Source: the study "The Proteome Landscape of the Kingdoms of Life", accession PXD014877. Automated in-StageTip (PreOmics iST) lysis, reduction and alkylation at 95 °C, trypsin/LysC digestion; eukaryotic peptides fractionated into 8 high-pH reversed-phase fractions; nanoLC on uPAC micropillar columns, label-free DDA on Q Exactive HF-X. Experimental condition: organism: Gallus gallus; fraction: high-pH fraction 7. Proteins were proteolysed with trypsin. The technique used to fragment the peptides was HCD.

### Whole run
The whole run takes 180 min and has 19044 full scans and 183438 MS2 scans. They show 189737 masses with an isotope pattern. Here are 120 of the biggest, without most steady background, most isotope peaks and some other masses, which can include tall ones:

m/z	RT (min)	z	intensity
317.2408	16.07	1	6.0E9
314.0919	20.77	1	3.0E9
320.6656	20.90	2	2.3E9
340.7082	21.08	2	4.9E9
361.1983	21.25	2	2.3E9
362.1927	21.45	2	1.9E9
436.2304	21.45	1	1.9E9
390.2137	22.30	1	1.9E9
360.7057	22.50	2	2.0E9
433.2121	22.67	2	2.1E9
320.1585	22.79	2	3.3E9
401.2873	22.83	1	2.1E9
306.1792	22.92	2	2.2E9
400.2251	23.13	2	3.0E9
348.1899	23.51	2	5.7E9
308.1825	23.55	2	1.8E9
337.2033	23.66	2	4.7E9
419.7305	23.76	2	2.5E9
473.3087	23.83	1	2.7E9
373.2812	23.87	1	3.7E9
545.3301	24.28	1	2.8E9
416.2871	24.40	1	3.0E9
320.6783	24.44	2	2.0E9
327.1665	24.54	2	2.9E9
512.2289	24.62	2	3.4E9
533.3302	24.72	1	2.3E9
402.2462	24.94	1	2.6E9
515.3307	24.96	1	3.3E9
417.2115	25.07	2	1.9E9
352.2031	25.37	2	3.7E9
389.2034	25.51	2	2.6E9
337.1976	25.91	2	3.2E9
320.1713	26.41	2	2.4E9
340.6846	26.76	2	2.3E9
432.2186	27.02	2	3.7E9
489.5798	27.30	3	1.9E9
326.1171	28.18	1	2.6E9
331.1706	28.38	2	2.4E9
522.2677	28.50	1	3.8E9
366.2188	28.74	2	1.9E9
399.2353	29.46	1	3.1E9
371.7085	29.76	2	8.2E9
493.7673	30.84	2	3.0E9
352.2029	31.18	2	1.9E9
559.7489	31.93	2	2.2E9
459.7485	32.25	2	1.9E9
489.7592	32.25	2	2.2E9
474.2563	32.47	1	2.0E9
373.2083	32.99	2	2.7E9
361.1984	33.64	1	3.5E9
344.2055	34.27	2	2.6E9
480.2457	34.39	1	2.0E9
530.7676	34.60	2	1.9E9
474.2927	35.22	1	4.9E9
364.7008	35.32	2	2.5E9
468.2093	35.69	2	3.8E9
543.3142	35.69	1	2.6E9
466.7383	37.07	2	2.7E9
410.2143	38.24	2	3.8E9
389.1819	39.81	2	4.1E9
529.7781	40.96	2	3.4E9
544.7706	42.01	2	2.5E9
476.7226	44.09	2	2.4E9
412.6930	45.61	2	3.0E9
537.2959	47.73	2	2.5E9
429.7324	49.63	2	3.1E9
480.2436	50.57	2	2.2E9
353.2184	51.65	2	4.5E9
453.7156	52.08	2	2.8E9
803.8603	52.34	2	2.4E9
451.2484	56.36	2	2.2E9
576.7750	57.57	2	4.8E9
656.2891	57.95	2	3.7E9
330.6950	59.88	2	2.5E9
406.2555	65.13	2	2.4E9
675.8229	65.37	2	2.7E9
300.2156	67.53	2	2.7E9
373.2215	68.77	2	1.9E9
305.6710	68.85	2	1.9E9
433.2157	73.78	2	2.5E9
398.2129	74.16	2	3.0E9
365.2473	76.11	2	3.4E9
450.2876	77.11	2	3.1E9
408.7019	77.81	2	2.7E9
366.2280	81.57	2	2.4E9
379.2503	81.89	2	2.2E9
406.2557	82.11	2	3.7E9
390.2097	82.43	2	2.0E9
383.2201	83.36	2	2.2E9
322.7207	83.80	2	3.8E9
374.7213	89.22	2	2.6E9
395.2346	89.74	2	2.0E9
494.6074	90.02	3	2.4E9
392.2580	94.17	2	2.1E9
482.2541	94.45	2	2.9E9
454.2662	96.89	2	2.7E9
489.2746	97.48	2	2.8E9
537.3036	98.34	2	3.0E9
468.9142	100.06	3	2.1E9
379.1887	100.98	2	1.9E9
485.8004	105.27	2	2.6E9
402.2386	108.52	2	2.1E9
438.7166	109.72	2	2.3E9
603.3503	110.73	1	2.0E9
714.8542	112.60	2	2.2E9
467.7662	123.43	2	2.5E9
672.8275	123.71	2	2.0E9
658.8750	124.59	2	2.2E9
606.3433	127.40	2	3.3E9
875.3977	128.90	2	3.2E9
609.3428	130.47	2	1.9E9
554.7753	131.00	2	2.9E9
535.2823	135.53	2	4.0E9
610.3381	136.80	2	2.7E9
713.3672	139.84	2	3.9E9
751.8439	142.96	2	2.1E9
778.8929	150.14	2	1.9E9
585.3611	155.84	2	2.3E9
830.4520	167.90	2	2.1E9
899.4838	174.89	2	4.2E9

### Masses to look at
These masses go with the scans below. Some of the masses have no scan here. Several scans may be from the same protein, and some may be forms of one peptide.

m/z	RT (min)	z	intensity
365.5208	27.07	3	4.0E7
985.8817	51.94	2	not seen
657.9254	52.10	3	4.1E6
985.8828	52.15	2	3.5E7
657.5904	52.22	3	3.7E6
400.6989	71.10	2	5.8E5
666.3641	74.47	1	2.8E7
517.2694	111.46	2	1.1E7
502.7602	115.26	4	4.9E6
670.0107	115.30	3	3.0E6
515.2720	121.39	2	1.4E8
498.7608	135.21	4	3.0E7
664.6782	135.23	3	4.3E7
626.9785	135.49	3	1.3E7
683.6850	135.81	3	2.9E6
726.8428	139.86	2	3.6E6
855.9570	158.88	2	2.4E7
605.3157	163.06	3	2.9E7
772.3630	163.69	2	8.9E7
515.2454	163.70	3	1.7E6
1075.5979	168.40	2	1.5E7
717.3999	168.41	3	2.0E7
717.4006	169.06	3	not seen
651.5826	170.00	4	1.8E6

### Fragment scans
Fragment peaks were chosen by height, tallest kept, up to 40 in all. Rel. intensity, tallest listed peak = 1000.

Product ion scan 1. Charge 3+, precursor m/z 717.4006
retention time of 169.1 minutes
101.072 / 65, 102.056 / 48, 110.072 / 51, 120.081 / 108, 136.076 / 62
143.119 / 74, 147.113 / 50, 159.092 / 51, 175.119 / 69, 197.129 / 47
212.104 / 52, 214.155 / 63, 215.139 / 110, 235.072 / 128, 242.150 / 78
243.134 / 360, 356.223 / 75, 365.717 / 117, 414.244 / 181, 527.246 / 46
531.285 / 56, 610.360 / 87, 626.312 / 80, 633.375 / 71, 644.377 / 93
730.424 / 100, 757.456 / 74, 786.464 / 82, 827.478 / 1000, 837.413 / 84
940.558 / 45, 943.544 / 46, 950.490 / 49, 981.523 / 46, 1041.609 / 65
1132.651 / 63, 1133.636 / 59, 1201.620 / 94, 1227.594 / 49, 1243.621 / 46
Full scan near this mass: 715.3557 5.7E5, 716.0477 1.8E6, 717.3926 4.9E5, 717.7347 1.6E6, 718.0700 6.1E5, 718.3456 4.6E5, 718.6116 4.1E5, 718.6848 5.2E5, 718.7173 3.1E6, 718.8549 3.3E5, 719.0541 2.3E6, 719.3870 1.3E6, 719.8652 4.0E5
Potential peptides:
1. IELPVTDNVQTIPPPYVVR [near certain]
What each peak is: 101.072 [Imm-Q], 102.056 [Imm-E], 136.076 [Imm-Y], 175.119 [y1], 197.129 [int. PV], 215.139 [a2], 243.134 [b2], 356.223 [b3], 365.717 [y6 2+], 414.244 [y7 2+], 527.246 [int. PVTDN], 626.312 [int. PVTDNV], 633.375 [y5], 730.424 [y6], 827.478 [y7], 940.558 [y8], 981.523 [b9], 1041.609 [y9]

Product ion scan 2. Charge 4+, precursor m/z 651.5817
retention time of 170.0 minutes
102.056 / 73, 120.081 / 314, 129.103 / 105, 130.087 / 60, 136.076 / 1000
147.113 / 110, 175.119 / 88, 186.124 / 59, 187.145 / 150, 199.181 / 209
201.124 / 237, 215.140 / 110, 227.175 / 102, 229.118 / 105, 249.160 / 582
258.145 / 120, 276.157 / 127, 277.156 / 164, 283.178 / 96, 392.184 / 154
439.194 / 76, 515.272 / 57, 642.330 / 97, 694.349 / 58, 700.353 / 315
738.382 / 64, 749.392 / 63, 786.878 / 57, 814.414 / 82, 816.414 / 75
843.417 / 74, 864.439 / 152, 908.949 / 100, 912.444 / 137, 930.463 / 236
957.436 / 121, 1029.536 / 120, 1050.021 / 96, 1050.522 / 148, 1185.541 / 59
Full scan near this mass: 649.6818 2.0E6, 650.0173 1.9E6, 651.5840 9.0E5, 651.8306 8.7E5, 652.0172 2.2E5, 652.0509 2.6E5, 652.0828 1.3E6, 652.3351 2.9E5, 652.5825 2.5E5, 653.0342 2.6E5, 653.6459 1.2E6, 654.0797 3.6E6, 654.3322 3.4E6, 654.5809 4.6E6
Potential peptides:
1. YLDIPK[Carbamidomethyl]MLDAEDIVNTARPDEK [likely]
What each peak is: 102.056 [Imm-E], 129.103 [y1-H2O], 130.087 [y1-NH3], 136.076 [Imm-Y], 147.113 [y1], 201.124 [int. LD-CO], 229.118 [int. LD], 249.160 [a2], 258.145 [y2-H2O], 276.157 [y2], 277.156 [b2], 283.178 [int. PK[Carbamidomethyl]], 392.184 [b3], 515.272 [y9 2+], 642.330 [int. PK[Carbamidomethyl]MLD], 700.353 [y18 3+], 738.382 [b19 3+], 786.878 [y14 2+], 816.414 [y7], 843.417 [y15 2+], 908.949 [y16 2+], 912.444 [y8-H2O], 930.463 [y8], 1029.536 [y9], 1050.021 [y18 2+], 1050.522 [y18 2+ M+1]

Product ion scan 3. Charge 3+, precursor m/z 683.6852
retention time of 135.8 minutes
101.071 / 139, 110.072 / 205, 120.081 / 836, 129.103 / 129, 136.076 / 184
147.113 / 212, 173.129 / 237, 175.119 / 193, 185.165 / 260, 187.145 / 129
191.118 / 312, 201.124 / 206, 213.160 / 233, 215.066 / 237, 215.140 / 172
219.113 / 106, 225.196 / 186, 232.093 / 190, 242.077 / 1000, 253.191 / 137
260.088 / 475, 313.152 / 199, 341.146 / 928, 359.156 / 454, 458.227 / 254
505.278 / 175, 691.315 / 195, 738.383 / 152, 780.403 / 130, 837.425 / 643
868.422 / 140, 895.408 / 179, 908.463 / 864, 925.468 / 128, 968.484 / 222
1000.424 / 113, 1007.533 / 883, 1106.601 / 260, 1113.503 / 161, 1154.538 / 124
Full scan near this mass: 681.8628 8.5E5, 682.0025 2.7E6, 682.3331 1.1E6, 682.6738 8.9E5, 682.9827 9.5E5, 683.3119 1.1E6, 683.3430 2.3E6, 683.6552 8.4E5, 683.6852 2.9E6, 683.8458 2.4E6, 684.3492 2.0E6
Potential peptides:
1. ISIEMHGTLEDQLQH[Carbamidomethyl]LK [long shot]
2. ISIEMH[Carbamidomethyl]GTLEDQLQHLK [long shot]
What each peak is for the first candidate: 101.071 [Imm-Q], 110.072 [Imm-H], 129.103 [y1-H2O], 147.113 [y1], 173.129 [a2], 201.124 [b2], 738.383 [y12 2+], 868.422 [y14 2+], 968.484 [y16 2+]

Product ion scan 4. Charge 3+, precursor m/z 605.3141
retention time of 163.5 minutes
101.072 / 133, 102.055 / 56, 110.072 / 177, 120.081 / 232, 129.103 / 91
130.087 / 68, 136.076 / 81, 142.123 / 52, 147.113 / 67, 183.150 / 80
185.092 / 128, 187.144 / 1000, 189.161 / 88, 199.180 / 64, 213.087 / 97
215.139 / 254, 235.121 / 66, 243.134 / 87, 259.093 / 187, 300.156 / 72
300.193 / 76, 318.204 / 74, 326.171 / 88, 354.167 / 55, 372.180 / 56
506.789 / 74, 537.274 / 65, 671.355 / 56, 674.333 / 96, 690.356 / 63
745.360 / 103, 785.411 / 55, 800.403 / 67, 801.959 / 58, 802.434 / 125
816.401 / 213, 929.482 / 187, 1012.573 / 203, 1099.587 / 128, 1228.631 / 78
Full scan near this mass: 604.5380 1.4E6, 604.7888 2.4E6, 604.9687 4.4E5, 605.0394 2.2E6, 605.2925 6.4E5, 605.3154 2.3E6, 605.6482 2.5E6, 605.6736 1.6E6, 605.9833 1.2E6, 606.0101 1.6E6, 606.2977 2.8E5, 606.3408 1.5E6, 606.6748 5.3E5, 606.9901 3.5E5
Potential peptides:
1. TIEEIEGLIAAHDQFK [near certain]
What each peak is: 101.072 [Imm-Q], 102.055 [Imm-E], 110.072 [Imm-H], 120.081 [Imm-F], 129.103 [y1-H2O], 130.087 [y1-NH3], 147.113 [y1], 187.144 [a2], 215.139 [b2], 243.134 [int. IE], 259.093 [int. EE], 300.156 [int. IEG], 326.171 [b3-H2O], 537.274 [y4], 671.355 [y12 2+], 674.333 [y5], 745.360 [y6], 800.403 [y14 2+], 816.401 [y7], 929.482 [y8], 1099.587 [y10], 1228.631 [y11]

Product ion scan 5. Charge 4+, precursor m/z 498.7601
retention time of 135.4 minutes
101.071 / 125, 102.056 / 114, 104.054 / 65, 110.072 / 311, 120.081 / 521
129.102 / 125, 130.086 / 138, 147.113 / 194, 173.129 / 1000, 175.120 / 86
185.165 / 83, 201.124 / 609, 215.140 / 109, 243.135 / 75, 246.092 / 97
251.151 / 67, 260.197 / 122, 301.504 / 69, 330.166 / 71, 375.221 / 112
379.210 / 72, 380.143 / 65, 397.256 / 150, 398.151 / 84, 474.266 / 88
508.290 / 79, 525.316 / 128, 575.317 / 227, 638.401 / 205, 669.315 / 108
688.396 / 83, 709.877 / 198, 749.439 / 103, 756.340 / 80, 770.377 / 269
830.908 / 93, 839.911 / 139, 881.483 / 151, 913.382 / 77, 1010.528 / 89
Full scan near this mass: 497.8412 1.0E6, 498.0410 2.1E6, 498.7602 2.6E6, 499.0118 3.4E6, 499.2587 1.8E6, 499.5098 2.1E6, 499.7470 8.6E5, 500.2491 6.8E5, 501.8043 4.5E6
Potential peptides:
1. ISIEMHGTLEDQLQHLK [near certain]
What each peak is: 101.071 [Imm-Q], 102.056 [Imm-E], 104.054 [Imm-M], 110.072 [Imm-H], 129.102 [y1-H2O], 130.086 [y1-NH3], 147.113 [y1], 173.129 [a2], 201.124 [b2], 215.140 [int. TL], 243.135 [int. IE], 251.151 [int. HL], 260.197 [y2], 330.166 [int. SIE], 375.221 [y6-NH3 2+], 379.210 [int. LQH], 397.256 [y3], 398.151 [int. EMH], 508.290 [y4-NH3], 525.316 [y4], 638.401 [y5], 709.877 [y12 2+], 749.439 [y6-NH3], 830.908 [y14-H2O 2+], 839.911 [y14 2+], 881.483 [y7], 1010.528 [y8]

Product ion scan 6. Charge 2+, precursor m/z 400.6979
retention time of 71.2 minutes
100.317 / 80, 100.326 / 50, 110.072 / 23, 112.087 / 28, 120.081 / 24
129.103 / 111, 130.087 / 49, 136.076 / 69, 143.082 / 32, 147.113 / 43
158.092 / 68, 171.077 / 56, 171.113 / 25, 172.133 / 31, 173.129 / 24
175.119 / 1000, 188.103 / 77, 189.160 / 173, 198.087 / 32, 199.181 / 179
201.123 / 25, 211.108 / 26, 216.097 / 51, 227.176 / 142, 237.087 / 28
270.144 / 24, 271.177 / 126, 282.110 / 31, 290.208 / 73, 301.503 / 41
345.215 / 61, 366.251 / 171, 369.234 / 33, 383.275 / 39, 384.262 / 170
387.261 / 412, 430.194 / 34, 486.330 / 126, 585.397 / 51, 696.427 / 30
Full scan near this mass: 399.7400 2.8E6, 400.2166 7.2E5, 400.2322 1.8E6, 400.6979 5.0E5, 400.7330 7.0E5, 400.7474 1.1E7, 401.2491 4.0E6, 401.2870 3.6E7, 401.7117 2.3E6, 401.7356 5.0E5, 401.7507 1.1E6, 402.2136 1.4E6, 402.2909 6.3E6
Potential peptides: unidentified

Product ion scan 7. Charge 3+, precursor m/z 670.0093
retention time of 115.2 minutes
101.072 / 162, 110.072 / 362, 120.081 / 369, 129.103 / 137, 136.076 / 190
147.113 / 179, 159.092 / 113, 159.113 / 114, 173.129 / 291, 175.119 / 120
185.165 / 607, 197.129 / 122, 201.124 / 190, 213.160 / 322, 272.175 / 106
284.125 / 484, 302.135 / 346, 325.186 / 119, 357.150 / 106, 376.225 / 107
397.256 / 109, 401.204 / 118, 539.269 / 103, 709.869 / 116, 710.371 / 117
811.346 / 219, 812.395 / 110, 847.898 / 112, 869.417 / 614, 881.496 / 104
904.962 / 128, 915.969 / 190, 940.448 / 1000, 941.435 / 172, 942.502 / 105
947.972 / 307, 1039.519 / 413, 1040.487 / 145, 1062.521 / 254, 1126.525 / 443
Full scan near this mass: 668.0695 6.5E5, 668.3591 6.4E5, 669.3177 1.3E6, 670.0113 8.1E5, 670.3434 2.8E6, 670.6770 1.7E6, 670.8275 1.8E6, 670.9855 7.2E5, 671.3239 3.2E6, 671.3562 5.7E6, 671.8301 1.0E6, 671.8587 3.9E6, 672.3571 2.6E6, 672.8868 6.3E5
Against scan 5, this peptide measures about 15.99 Da heavier. Shared peaks include that scan's b2, y1, y3 and y12 2+.
Potential peptides:
1. ISIEM[Oxidation]HGTLEDQLQHLK [very likely]
What each peak is: 101.072 [Imm-Q], 110.072 [Imm-H], 129.103 [y1-H2O], 147.113 [y1], 173.129 [a2], 201.124 [b2], 397.256 [y3], 709.869 [y12 2+], 710.371 [y12 2+ M+1], 915.969 [y16-CH4SO 2+], 947.972 [y16 2+]

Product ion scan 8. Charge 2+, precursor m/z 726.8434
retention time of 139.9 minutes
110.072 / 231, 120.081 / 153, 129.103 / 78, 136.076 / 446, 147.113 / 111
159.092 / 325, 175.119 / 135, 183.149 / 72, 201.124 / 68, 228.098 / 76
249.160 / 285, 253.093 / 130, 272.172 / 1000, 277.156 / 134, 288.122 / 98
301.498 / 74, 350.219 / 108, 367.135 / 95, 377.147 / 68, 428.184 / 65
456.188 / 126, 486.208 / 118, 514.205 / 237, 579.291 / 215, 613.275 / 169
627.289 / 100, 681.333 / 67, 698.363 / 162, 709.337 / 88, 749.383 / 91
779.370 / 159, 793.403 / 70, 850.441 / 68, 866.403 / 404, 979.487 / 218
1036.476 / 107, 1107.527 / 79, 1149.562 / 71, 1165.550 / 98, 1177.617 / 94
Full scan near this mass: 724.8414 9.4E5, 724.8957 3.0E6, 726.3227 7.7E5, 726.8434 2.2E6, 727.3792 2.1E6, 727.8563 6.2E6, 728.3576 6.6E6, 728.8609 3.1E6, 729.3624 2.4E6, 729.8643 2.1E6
Potential peptides:
1. DATWLSGFTSDPR [near certain]
What each peak is: 120.081 [Imm-F], 159.092 [Imm-W], 175.119 [y1], 201.124 [int. LS], 272.172 [y2], 288.122 [b3], 456.188 [b4-H2O], 779.370 [y7], 866.403 [y8], 979.487 [y9]

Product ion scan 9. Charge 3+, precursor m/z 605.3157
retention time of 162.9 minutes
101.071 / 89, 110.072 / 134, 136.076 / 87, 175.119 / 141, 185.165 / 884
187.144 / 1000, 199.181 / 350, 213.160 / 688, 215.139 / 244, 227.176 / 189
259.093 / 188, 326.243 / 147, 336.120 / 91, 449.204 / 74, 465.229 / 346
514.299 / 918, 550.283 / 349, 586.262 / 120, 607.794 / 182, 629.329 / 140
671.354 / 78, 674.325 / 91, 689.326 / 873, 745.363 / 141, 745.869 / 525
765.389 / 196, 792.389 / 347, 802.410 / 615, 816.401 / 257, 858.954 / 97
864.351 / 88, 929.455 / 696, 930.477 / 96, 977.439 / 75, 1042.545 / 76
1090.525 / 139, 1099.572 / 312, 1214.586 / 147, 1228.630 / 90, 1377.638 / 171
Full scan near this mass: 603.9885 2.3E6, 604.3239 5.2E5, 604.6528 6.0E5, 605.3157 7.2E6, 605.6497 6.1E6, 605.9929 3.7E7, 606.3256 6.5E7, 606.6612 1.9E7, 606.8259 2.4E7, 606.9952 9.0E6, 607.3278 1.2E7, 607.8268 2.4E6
The same precursor as scan 4. Shared peaks include that scan's b2, y5, y6, y7, y11 and y12 2+.
Potential peptides:
1. TIEEIEGLIAAHDQFK [very likely]
What each peak is: 101.071 [Imm-Q], 110.072 [Imm-H], 187.144 [a2], 215.139 [b2], 671.354 [y12 2+], 674.325 [y5], 745.363 [y6], 816.401 [y7], 1228.630 [y11]

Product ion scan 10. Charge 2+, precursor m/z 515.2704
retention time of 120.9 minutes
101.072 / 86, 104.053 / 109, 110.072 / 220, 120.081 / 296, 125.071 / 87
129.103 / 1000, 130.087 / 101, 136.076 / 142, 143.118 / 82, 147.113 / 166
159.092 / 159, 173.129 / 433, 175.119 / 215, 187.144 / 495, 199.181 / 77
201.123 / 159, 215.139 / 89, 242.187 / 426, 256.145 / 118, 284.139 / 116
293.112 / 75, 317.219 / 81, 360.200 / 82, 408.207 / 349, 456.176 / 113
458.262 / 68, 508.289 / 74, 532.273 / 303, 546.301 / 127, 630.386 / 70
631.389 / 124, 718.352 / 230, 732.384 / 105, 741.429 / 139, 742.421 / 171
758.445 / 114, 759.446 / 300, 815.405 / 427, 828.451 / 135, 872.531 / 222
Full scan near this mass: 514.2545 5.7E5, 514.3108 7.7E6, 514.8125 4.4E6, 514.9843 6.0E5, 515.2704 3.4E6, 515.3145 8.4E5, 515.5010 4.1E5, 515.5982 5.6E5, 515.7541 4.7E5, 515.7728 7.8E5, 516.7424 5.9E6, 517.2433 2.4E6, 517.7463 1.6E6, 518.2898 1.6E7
Potential peptides:
1. TIPWLEDR [very likely]
What each peak is: 159.092 [Imm-W], 175.119 [y1], 187.144 [a2], 215.139 [b2], 408.207 [y6 2+], 532.273 [y4], 718.352 [y5], 815.405 [y6]

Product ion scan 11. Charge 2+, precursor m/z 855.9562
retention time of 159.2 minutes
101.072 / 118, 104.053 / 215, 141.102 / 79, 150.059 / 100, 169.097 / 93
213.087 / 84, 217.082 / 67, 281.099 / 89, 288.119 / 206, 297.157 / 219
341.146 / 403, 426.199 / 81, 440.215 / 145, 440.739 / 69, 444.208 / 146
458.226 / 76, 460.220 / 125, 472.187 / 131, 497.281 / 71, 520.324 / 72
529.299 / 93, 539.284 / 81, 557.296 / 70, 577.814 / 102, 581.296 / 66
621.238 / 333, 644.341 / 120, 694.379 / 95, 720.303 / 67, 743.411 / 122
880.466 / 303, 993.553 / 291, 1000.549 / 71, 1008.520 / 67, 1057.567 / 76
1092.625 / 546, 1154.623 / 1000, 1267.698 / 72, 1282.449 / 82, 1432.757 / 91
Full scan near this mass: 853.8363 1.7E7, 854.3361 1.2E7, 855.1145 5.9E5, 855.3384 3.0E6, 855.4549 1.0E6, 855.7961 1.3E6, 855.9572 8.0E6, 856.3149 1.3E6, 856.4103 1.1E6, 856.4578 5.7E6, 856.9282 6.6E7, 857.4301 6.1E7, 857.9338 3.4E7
Potential peptides:
1. GVSEALPGPSLELWQK [very likely]
What each peak is: 101.072 [Imm-Q], 288.119 [int. SEA], 426.199 [b5-H2O], 444.208 [b5], 529.299 [a6], 539.284 [b6-H2O], 557.296 [b6], 577.814 [y10 2+], 581.296 [int. PGPSLE], 1000.549 [y8], 1008.520 [b11], 1057.567 [y9], 1154.623 [y10], 1267.698 [y11]

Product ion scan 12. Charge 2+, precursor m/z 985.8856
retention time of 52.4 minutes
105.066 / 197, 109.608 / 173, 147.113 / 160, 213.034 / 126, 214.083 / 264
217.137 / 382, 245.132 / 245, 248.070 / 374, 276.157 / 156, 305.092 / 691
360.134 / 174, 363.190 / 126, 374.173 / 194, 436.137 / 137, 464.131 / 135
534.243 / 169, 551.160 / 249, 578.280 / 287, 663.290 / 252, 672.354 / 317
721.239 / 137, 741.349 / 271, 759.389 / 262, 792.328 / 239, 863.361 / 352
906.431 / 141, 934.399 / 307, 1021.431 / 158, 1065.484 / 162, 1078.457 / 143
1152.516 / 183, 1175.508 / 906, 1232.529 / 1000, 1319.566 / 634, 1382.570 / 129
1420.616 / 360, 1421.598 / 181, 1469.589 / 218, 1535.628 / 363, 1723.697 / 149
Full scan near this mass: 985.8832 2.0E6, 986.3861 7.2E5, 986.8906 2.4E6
Potential peptides:
1. SC[Carbamidomethyl]GMDTSGPGSAAEEEEEK [near certain]
What each peak is: 147.113 [y1], 248.070 [b2], 276.157 [y2], 305.092 [b3], 436.137 [b4], 464.131 [int. C[Carbamidomethyl]GMD], 534.243 [y4], 551.160 [b5], 663.290 [y5], 721.239 [b7-H2O], 792.328 [y6], 863.361 [y7], 934.399 [y8], 1021.431 [y9], 1078.457 [y10], 1175.508 [y11], 1232.529 [y12], 1319.566 [y13], 1420.616 [y14], 1535.628 [y15], 1723.697 [y17]

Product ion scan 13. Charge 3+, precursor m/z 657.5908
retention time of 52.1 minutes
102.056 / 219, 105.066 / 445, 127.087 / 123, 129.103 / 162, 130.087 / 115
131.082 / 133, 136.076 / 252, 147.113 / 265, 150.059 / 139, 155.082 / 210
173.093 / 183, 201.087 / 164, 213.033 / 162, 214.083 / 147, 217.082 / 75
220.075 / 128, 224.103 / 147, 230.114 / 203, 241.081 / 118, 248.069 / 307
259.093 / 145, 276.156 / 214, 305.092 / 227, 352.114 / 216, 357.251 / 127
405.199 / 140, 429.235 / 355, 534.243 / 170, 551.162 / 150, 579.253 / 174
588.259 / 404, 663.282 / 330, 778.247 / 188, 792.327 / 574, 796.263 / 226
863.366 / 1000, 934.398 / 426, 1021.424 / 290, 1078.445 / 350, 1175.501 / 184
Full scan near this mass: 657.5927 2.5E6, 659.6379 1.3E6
The same neutral mass as scan 12, at another charge and at about the same time. Shared peaks include scan 12's y4, y5, y6, y7, y8, y9, y10 and y11.
Potential peptides:
1. SC[Carbamidomethyl]GMDTSGPGSAAEEEEEK [near certain]
What each peak is: 102.056 [Imm-E], 127.087 [int. GP-CO], 129.103 [y1-H2O], 130.087 [y1-NH3], 147.113 [y1], 155.082 [int. GP], 173.093 [int. AE-CO], 201.087 [int. AE], 217.082 [int. DT], 220.075 [a2], 230.114 [int. SAA], 241.081 [int. EE-H2O], 248.069 [b2], 259.093 [int. EE], 276.156 [y2], 305.092 [b3], 405.199 [y3], 534.243 [y4], 551.162 [b5], 579.253 [y11-H2O 2+], 588.259 [y11 2+], 663.282 [y5], 778.247 [b8-H2O], 792.327 [y6], 796.263 [b8], 863.366 [y7], 934.398 [y8], 1021.424 [y9], 1078.445 [y10], 1175.501 [y11]

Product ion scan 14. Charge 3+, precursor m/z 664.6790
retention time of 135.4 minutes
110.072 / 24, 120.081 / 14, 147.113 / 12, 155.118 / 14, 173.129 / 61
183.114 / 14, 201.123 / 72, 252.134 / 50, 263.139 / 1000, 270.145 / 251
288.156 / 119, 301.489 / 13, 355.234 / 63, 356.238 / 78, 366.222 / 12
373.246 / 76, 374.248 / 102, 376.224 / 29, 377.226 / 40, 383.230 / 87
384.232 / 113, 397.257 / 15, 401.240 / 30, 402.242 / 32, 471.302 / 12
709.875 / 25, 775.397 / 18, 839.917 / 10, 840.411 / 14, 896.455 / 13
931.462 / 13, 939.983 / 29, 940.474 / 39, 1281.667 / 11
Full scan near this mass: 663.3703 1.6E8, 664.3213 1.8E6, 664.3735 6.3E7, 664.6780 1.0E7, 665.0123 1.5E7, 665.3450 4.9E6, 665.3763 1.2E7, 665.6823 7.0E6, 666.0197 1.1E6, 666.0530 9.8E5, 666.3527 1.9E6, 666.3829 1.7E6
The same neutral mass as scan 5, in a different charge state and at about the same time. The peaks in common include that scan's b2, y1, y3, y12 2+ and y14 2+.
Potential peptides:
1. ISIEMHGTLEDQLQHLK [very likely]
What each peak is: 110.072 [Imm-H], 147.113 [y1], 173.129 [a2], 183.114 [b2-H2O], 201.123 [b2], 397.257 [y3], 709.875 [y12 2+], 775.397 [y13 2+], 839.917 [y14 2+], 896.455 [y15 2+], 931.462 [y16-NH3 2+], 939.983 [y16 2+], 1281.667 [y11]

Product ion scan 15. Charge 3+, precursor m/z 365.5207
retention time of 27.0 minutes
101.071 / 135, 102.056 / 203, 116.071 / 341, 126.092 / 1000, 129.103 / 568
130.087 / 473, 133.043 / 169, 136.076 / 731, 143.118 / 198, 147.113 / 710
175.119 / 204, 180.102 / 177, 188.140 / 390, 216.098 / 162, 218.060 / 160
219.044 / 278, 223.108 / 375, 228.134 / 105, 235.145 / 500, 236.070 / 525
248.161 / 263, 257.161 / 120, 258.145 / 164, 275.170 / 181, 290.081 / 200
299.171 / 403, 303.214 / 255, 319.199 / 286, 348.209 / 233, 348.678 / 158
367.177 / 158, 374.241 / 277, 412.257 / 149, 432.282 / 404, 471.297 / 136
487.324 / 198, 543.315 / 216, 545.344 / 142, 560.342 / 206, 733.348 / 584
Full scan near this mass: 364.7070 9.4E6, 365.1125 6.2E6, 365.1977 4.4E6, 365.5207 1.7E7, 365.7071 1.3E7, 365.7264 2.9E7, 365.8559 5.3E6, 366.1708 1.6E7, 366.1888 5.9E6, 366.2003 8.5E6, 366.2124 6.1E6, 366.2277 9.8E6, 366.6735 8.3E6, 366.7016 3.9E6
Potential peptides:
1. VYVGEEDKR [likely]
What each peak is: 102.056 [Imm-E], 136.076 [Imm-Y], 175.119 [y1], 235.145 [a2], 303.214 [y2], 367.177 [y6 2+], 733.348 [y6]

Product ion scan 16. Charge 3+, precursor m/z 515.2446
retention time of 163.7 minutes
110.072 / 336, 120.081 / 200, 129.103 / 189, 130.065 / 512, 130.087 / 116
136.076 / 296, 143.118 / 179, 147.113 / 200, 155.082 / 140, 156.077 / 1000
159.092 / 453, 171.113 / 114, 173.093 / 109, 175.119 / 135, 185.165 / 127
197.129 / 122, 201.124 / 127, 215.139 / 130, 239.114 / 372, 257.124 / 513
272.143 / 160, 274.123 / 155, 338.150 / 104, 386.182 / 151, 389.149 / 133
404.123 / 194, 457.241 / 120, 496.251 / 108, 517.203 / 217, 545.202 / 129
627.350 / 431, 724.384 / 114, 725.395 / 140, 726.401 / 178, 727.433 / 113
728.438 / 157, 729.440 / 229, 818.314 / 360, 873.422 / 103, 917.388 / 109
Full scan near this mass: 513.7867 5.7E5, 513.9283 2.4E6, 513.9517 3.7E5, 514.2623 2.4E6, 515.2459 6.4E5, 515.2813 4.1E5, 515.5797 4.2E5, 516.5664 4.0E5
Potential peptides:
1. IC[Carbamidomethyl]DQWDVLGSLTH [near certain]
What each peak is: 110.072 [Imm-H], 143.118 [int. LG-CO], 156.077 [y1], 159.092 [Imm-W], 171.113 [int. LG], 197.129 [int. LT-H2O], 201.124 [int. SL], 215.139 [int. LT], 239.114 [y2-H2O], 257.124 [y2], 274.123 [b2], 389.149 [b3], 404.123 [int. C[Carbamidomethyl]DQ], 457.241 [y4], 496.251 [y5-H2O], 517.203 [b4], 545.202 [int. DQWD], 627.350 [y6], 818.314 [b6], 917.388 [b7]

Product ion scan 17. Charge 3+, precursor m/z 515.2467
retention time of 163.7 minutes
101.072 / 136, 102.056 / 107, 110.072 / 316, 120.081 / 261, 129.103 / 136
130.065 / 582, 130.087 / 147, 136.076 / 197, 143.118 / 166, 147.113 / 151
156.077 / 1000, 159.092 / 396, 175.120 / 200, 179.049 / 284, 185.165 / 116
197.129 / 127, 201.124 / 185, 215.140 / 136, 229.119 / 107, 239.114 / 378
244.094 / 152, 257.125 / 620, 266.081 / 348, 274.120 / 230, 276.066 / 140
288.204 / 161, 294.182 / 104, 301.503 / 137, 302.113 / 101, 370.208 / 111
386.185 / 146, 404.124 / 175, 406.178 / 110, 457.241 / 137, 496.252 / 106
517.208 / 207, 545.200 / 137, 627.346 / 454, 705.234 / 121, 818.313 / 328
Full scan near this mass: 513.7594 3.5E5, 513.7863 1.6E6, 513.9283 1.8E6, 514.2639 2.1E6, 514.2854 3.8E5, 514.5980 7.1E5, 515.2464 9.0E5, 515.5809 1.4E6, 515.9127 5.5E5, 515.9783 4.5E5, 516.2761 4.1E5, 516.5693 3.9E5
The same precursor as scan 16 and at about the same time. Shared peaks include that scan's b2, b4, b6, y1, y2, y4 and y6.
Potential peptides:
1. IC[Carbamidomethyl]DQWDVLGSLTH [near certain]
What each peak is: 101.072 [Imm-Q], 110.072 [Imm-H], 156.077 [y1], 159.092 [Imm-W], 197.129 [int. LT-H2O], 201.124 [int. SL], 215.140 [int. LT], 239.114 [y2-H2O], 244.094 [int. DQ], 257.125 [y2], 274.120 [b2], 276.066 [int. C[Carbamidomethyl]D], 302.113 [int. WD], 370.208 [y3], 404.124 [int. C[Carbamidomethyl]DQ], 457.241 [y4], 496.252 [y5-H2O], 517.208 [b4], 545.200 [int. DQWD], 627.346 [y6], 818.313 [b6]

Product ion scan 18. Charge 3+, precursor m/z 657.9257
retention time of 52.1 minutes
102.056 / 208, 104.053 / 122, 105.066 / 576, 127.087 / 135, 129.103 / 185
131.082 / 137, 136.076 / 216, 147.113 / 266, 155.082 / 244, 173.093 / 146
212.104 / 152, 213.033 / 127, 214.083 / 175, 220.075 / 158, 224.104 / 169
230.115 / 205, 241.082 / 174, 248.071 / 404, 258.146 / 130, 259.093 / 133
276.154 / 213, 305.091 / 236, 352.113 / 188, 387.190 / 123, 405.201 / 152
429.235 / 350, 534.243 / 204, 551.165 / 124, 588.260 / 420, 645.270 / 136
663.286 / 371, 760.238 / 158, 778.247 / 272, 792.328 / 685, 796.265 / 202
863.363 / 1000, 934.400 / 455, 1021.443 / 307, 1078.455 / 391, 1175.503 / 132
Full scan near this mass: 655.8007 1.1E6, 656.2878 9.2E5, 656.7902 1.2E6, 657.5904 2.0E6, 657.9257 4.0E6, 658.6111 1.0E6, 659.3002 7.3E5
Potential peptides:
1. SC[Carbamidomethyl]GMDTSGPGSAAEEEEEK as its M+1 isotope [near certain]
What each peak is: 102.056 [Imm-E], 104.053 [Imm-M], 127.087 [int. GP-CO], 129.103 [y1-H2O], 147.113 [y1], 155.082 [int. GP], 212.104 [int. GPG], 220.075 [a2], 230.115 [int. SAA], 241.082 [int. EE-H2O], 248.071 [b2], 258.146 [y2-H2O], 259.093 [int. EE], 276.154 [y2], 305.091 [b3], 387.190 [y3-H2O], 405.201 [y3], 534.243 [y4], 551.165 [b5], 588.260 [y11 2+], 645.270 [y5-H2O], 663.286 [y5], 778.247 [b8-H2O], 792.328 [y6], 796.265 [b8], 863.363 [y7], 934.400 [y8], 1021.443 [y9], 1078.455 [y10], 1175.503 [y11]

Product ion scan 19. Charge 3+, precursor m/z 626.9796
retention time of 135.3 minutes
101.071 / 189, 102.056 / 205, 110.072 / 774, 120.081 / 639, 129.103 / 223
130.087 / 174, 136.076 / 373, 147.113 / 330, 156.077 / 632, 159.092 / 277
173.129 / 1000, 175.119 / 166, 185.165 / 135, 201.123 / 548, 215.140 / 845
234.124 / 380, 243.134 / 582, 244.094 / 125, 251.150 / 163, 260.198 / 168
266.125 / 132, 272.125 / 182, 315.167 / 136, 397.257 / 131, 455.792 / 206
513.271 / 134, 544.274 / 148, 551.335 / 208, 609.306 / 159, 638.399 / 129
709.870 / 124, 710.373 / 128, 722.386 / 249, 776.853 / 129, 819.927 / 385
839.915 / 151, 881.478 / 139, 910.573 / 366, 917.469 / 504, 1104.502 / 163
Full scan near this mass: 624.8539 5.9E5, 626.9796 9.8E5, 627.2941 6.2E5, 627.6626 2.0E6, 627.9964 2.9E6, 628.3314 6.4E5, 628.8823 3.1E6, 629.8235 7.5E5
Compared with scan 5, this peptide measures about 113.09 Da lighter. Shared peaks include scan 5's y1, y2, y3, y5, y7, y12 2+ and y14 2+.
Potential peptides:
1. SIEMHGTLEDQLQHLK [very likely]
What each peak is: 101.071 [Imm-Q], 102.056 [Imm-E], 110.072 [Imm-H], 129.103 [y1-H2O], 130.087 [y1-NH3], 147.113 [y1], 173.129 [a2], 201.123 [b2], 260.198 [y2], 397.257 [y3], 638.399 [y5], 709.870 [y12 2+], 710.373 [y12 2+ M+1], 839.915 [y14 2+], 881.478 [y7]

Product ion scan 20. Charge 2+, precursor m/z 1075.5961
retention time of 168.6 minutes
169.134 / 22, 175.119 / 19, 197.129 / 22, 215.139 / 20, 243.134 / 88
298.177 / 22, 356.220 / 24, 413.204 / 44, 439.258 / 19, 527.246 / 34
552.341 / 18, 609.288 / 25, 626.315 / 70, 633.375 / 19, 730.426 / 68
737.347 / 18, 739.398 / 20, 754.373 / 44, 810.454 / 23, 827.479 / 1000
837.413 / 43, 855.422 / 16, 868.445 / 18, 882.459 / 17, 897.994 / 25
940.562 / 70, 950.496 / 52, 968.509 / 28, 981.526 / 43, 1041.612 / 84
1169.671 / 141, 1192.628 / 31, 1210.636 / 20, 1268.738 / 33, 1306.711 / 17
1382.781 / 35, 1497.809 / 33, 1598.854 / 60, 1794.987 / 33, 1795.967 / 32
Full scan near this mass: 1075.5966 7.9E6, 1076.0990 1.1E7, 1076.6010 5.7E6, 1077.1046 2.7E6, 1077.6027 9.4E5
The same neutral mass as scan 1, at another charge and at about the same time. Shared peaks include that scan's b3, b9, y1, y5, y6, y7, y8 and y9.
Potential peptides:
1. IELPVTDNVQTIPPPYVVR [near certain]
What each peak is: 169.134 [int. PV-CO], 175.119 [y1], 197.129 [int. PV], 215.139 [a2], 243.134 [b2], 298.177 [int. PVT], 356.220 [b3], 413.204 [int. PVTD], 439.258 [int. ELPV], 527.246 [int. PVTDN], 552.341 [b5], 626.315 [int. PVTDNV], 633.375 [y5], 730.426 [y6], 810.454 [y7-NH3], 827.479 [y7], 882.459 [b8], 897.994 [y16 2+], 940.562 [y8], 981.526 [b9], 1041.612 [y9], 1169.671 [y10], 1192.628 [b11-H2O], 1210.636 [b11], 1268.738 [y11], 1382.781 [y12], 1497.809 [y13], 1598.854 [y14], 1794.987 [y16]

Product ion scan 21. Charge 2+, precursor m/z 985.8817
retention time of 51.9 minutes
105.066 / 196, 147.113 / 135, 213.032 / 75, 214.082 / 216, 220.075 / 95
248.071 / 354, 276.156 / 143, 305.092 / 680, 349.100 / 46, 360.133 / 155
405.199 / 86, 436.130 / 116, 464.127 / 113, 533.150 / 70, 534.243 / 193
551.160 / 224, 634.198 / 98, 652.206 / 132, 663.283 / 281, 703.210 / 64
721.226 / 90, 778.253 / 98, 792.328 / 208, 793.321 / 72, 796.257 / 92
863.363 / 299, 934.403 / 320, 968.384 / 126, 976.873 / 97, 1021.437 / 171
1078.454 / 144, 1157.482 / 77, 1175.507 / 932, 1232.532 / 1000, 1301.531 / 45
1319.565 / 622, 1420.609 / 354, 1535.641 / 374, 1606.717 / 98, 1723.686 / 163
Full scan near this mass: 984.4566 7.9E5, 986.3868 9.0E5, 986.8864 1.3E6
Same neutral mass as scan 13, in a different charge state and at about the same time. Shared peaks include scan 13's y4, y5, y6, y7, y8, y9, y10 and y11.
Potential peptides:
1. SC[Carbamidomethyl]GMDTSGPGSAAEEEEEK [near certain]
What each peak is: 147.113 [y1], 220.075 [a2], 248.071 [b2], 276.156 [y2], 305.092 [b3], 349.100 [int. C[Carbamidomethyl]GM], 405.199 [y3], 436.130 [b4], 464.127 [int. C[Carbamidomethyl]GMD], 533.150 [b5-H2O], 534.243 [y4], 551.160 [b5], 634.198 [b6-H2O], 652.206 [b6], 663.283 [y5], 721.226 [b7-H2O], 778.253 [b8-H2O], 792.328 [y6], 796.257 [b8], 863.363 [y7], 934.403 [y8], 976.873 [prec-H2O 2+], 1021.437 [y9], 1078.454 [y10], 1175.507 [y11], 1232.532 [y12], 1319.565 [y13], 1420.609 [y14], 1535.641 [y15], 1723.686 [y17]

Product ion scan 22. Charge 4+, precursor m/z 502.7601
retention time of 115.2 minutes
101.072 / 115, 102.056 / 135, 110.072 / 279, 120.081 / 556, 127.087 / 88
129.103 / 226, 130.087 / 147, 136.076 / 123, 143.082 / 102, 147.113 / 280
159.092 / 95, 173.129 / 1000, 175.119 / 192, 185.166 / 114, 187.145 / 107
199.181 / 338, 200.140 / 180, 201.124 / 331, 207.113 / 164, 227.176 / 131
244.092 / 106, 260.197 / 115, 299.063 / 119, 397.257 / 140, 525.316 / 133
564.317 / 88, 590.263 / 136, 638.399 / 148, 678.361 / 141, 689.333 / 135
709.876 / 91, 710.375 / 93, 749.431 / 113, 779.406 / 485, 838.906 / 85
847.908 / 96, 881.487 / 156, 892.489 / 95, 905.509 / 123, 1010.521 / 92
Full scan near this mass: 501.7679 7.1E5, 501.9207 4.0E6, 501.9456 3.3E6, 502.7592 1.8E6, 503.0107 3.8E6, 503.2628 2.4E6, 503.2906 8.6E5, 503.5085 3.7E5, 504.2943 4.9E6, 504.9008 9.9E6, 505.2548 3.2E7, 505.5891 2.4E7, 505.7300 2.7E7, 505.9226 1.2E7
The same neutral mass as scan 7, in a different charge state and at about the same time. The peaks in common include that scan's b2, y1, y3 and y12 2+.
Potential peptides:
1. ISIEM[Oxidation]HGTLEDQLQHLK [near certain]
What each peak is: 101.072 [Imm-Q], 102.056 [Imm-E], 110.072 [Imm-H], 129.103 [y1-H2O], 130.087 [y1-NH3], 147.113 [y1], 173.129 [a2], 201.124 [b2], 244.092 [int. DQ], 260.197 [y2], 397.257 [y3], 525.316 [y4], 638.399 [y5], 709.876 [y12 2+], 710.375 [y12 2+ M+1], 749.431 [y6-NH3], 838.906 [y14-H2O 2+], 847.908 [y14 2+], 881.487 [y7], 1010.521 [y8]

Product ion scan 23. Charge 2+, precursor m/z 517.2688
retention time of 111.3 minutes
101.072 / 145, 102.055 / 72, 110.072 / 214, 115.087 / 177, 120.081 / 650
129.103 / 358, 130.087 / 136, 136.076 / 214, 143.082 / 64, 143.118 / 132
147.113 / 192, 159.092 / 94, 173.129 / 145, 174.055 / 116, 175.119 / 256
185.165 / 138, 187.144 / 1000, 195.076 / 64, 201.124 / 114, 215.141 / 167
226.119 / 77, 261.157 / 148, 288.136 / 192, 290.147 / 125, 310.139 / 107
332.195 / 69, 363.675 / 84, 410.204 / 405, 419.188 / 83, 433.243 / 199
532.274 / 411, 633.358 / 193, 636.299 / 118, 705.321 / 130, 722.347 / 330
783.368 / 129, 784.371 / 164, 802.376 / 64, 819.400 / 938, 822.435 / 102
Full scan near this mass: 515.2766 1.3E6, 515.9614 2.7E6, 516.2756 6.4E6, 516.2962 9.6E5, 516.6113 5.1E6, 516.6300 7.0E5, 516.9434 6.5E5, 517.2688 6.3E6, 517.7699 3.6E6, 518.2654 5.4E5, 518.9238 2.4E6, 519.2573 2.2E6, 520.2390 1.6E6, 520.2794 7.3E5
Compared with scan 10, the neutral mass is about 4.00 Da heavier. Shared peaks include that scan's b2, y1 and y4. Moved by the same mass, divided by the ion's charge: that scan's y5 to 722.347, y6 to 819.400, y6 2+ to 410.204.
Potential peptides:
1. TIPW[Trp->Kynurenin]LEDR [very likely]
What each peak is: 102.055 [Imm-E], 159.092 [Imm-W], 175.119 [y1], 187.144 [a2], 215.141 [b2], 288.136 [int. PW[Trp->Kynurenin]], 290.147 [y2], 410.204 [y6 2+], 419.188 [y3], 532.274 [y4], 705.321 [y5-NH3], 722.347 [y5], 802.376 [y6-NH3], 819.400 [y6]

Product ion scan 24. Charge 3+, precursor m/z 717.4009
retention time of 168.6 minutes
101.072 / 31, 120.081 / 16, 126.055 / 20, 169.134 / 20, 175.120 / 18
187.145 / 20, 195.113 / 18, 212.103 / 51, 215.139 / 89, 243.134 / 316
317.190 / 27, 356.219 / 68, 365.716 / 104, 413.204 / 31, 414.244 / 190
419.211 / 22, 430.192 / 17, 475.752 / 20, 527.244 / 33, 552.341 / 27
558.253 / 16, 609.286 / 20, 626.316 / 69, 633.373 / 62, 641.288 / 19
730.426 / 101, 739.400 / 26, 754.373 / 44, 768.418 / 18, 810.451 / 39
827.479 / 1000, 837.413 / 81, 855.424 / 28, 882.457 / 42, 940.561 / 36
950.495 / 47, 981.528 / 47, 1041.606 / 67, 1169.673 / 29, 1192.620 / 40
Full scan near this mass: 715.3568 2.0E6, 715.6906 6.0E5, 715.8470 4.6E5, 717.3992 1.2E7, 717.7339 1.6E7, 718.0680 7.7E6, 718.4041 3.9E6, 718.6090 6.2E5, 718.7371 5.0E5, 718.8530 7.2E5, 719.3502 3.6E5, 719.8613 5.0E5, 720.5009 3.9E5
Same precursor as scan 1. Shared peaks include scan 1's y1, y5, y6, y6 2+, y7, y7 2+, y8 and y9.
Potential peptides:
1. IELPVTDNVQTIPPPYVVR [near certain]
What each peak is: 101.072 [Imm-Q], 175.120 [y1], 195.113 [int. PP], 215.139 [a2], 243.134 [b2], 317.190 [y5 2+], 356.219 [b3], 365.716 [y6 2+], 413.204 [int. PVTD], 414.244 [y7 2+], 430.192 [int. VTDN], 527.244 [int. PVTDN], 552.341 [b5], 626.316 [int. PVTDNV], 633.373 [y5], 730.426 [y6], 768.418 [b7], 810.451 [y7-NH3], 827.479 [y7], 882.457 [b8], 940.561 [y8], 981.528 [b9], 1041.606 [y9], 1169.673 [y10], 1192.620 [b11-H2O]

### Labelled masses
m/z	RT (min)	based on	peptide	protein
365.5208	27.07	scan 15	VYVGEEDKR (uncertain)	PIP4K2C, if the peptide is right
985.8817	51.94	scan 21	SC[Carbamidomethyl]GMDTSGPGSAAEEEEEK	BABAM1
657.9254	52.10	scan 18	SC[Carbamidomethyl]GMDTSGPGSAAEEEEEK as its M+1 isotope	BABAM1
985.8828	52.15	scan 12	SC[Carbamidomethyl]GMDTSGPGSAAEEEEEK	BABAM1
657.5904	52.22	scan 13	SC[Carbamidomethyl]GMDTSGPGSAAEEEEEK	BABAM1
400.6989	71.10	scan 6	unknown	-
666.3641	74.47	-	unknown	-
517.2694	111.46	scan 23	TIPW[Trp->Kynurenin]LEDR	ACTN4
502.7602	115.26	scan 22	ISIEM[Oxidation]HGTLEDQLQHLK	ACTN4
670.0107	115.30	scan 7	ISIEM[Oxidation]HGTLEDQLQHLK	ACTN4
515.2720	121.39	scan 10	TIPWLEDR	ACTN4
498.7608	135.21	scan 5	ISIEMHGTLEDQLQHLK	ACTN4
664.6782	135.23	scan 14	ISIEMHGTLEDQLQHLK	ACTN4
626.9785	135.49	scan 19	SIEMHGTLEDQLQHLK	ACTN4
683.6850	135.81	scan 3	ISIEMHGTLEDQLQH[Carbamidomethyl]LK (only a guess)	ACTN4, if the peptide is right
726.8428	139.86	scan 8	DATWLSGFTSDPR	BABAM1
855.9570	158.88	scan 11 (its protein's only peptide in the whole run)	GVSEALPGPSLELWQK	ARL6IP4 (rests on one peptide)
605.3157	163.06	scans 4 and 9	TIEEIEGLIAAHDQFK	ACTN4
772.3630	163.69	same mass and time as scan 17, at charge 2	IC[Carbamidomethyl]DQWDVLGSLTH	ACTN4
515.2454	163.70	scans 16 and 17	IC[Carbamidomethyl]DQWDVLGSLTH	ACTN4
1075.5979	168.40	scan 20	IELPVTDNVQTIPPPYVVR	BABAM1
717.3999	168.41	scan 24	IELPVTDNVQTIPPPYVVR	BABAM1
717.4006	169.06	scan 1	IELPVTDNVQTIPPPYVVR	BABAM1
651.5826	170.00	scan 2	YLDIPK[Carbamidomethyl]MLDAEDIVNTARPDEK (uncertain)	ACTN4, if the peptide is right

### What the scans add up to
- Scans 1, 8, 12, 13, 18, 20, 21 and 24: 3 peptides of BRISC and BRCA1 A complex member 1 (BABAM1, A0A8V1AH74). These scans cover residues 74-92, 226-238 and 268-286 of its 402 residues.
- Scans 4, 5, 7, 9, 10, 14, 16, 17, 19, 22 and 23: 5 peptides of Alpha-actinin-4 (ACTN4, Q90734). These scans cover residues 305-312, 491-503, 552-567 and 668-684 of its 904 residues. Scans 2 and 3 may belong here too.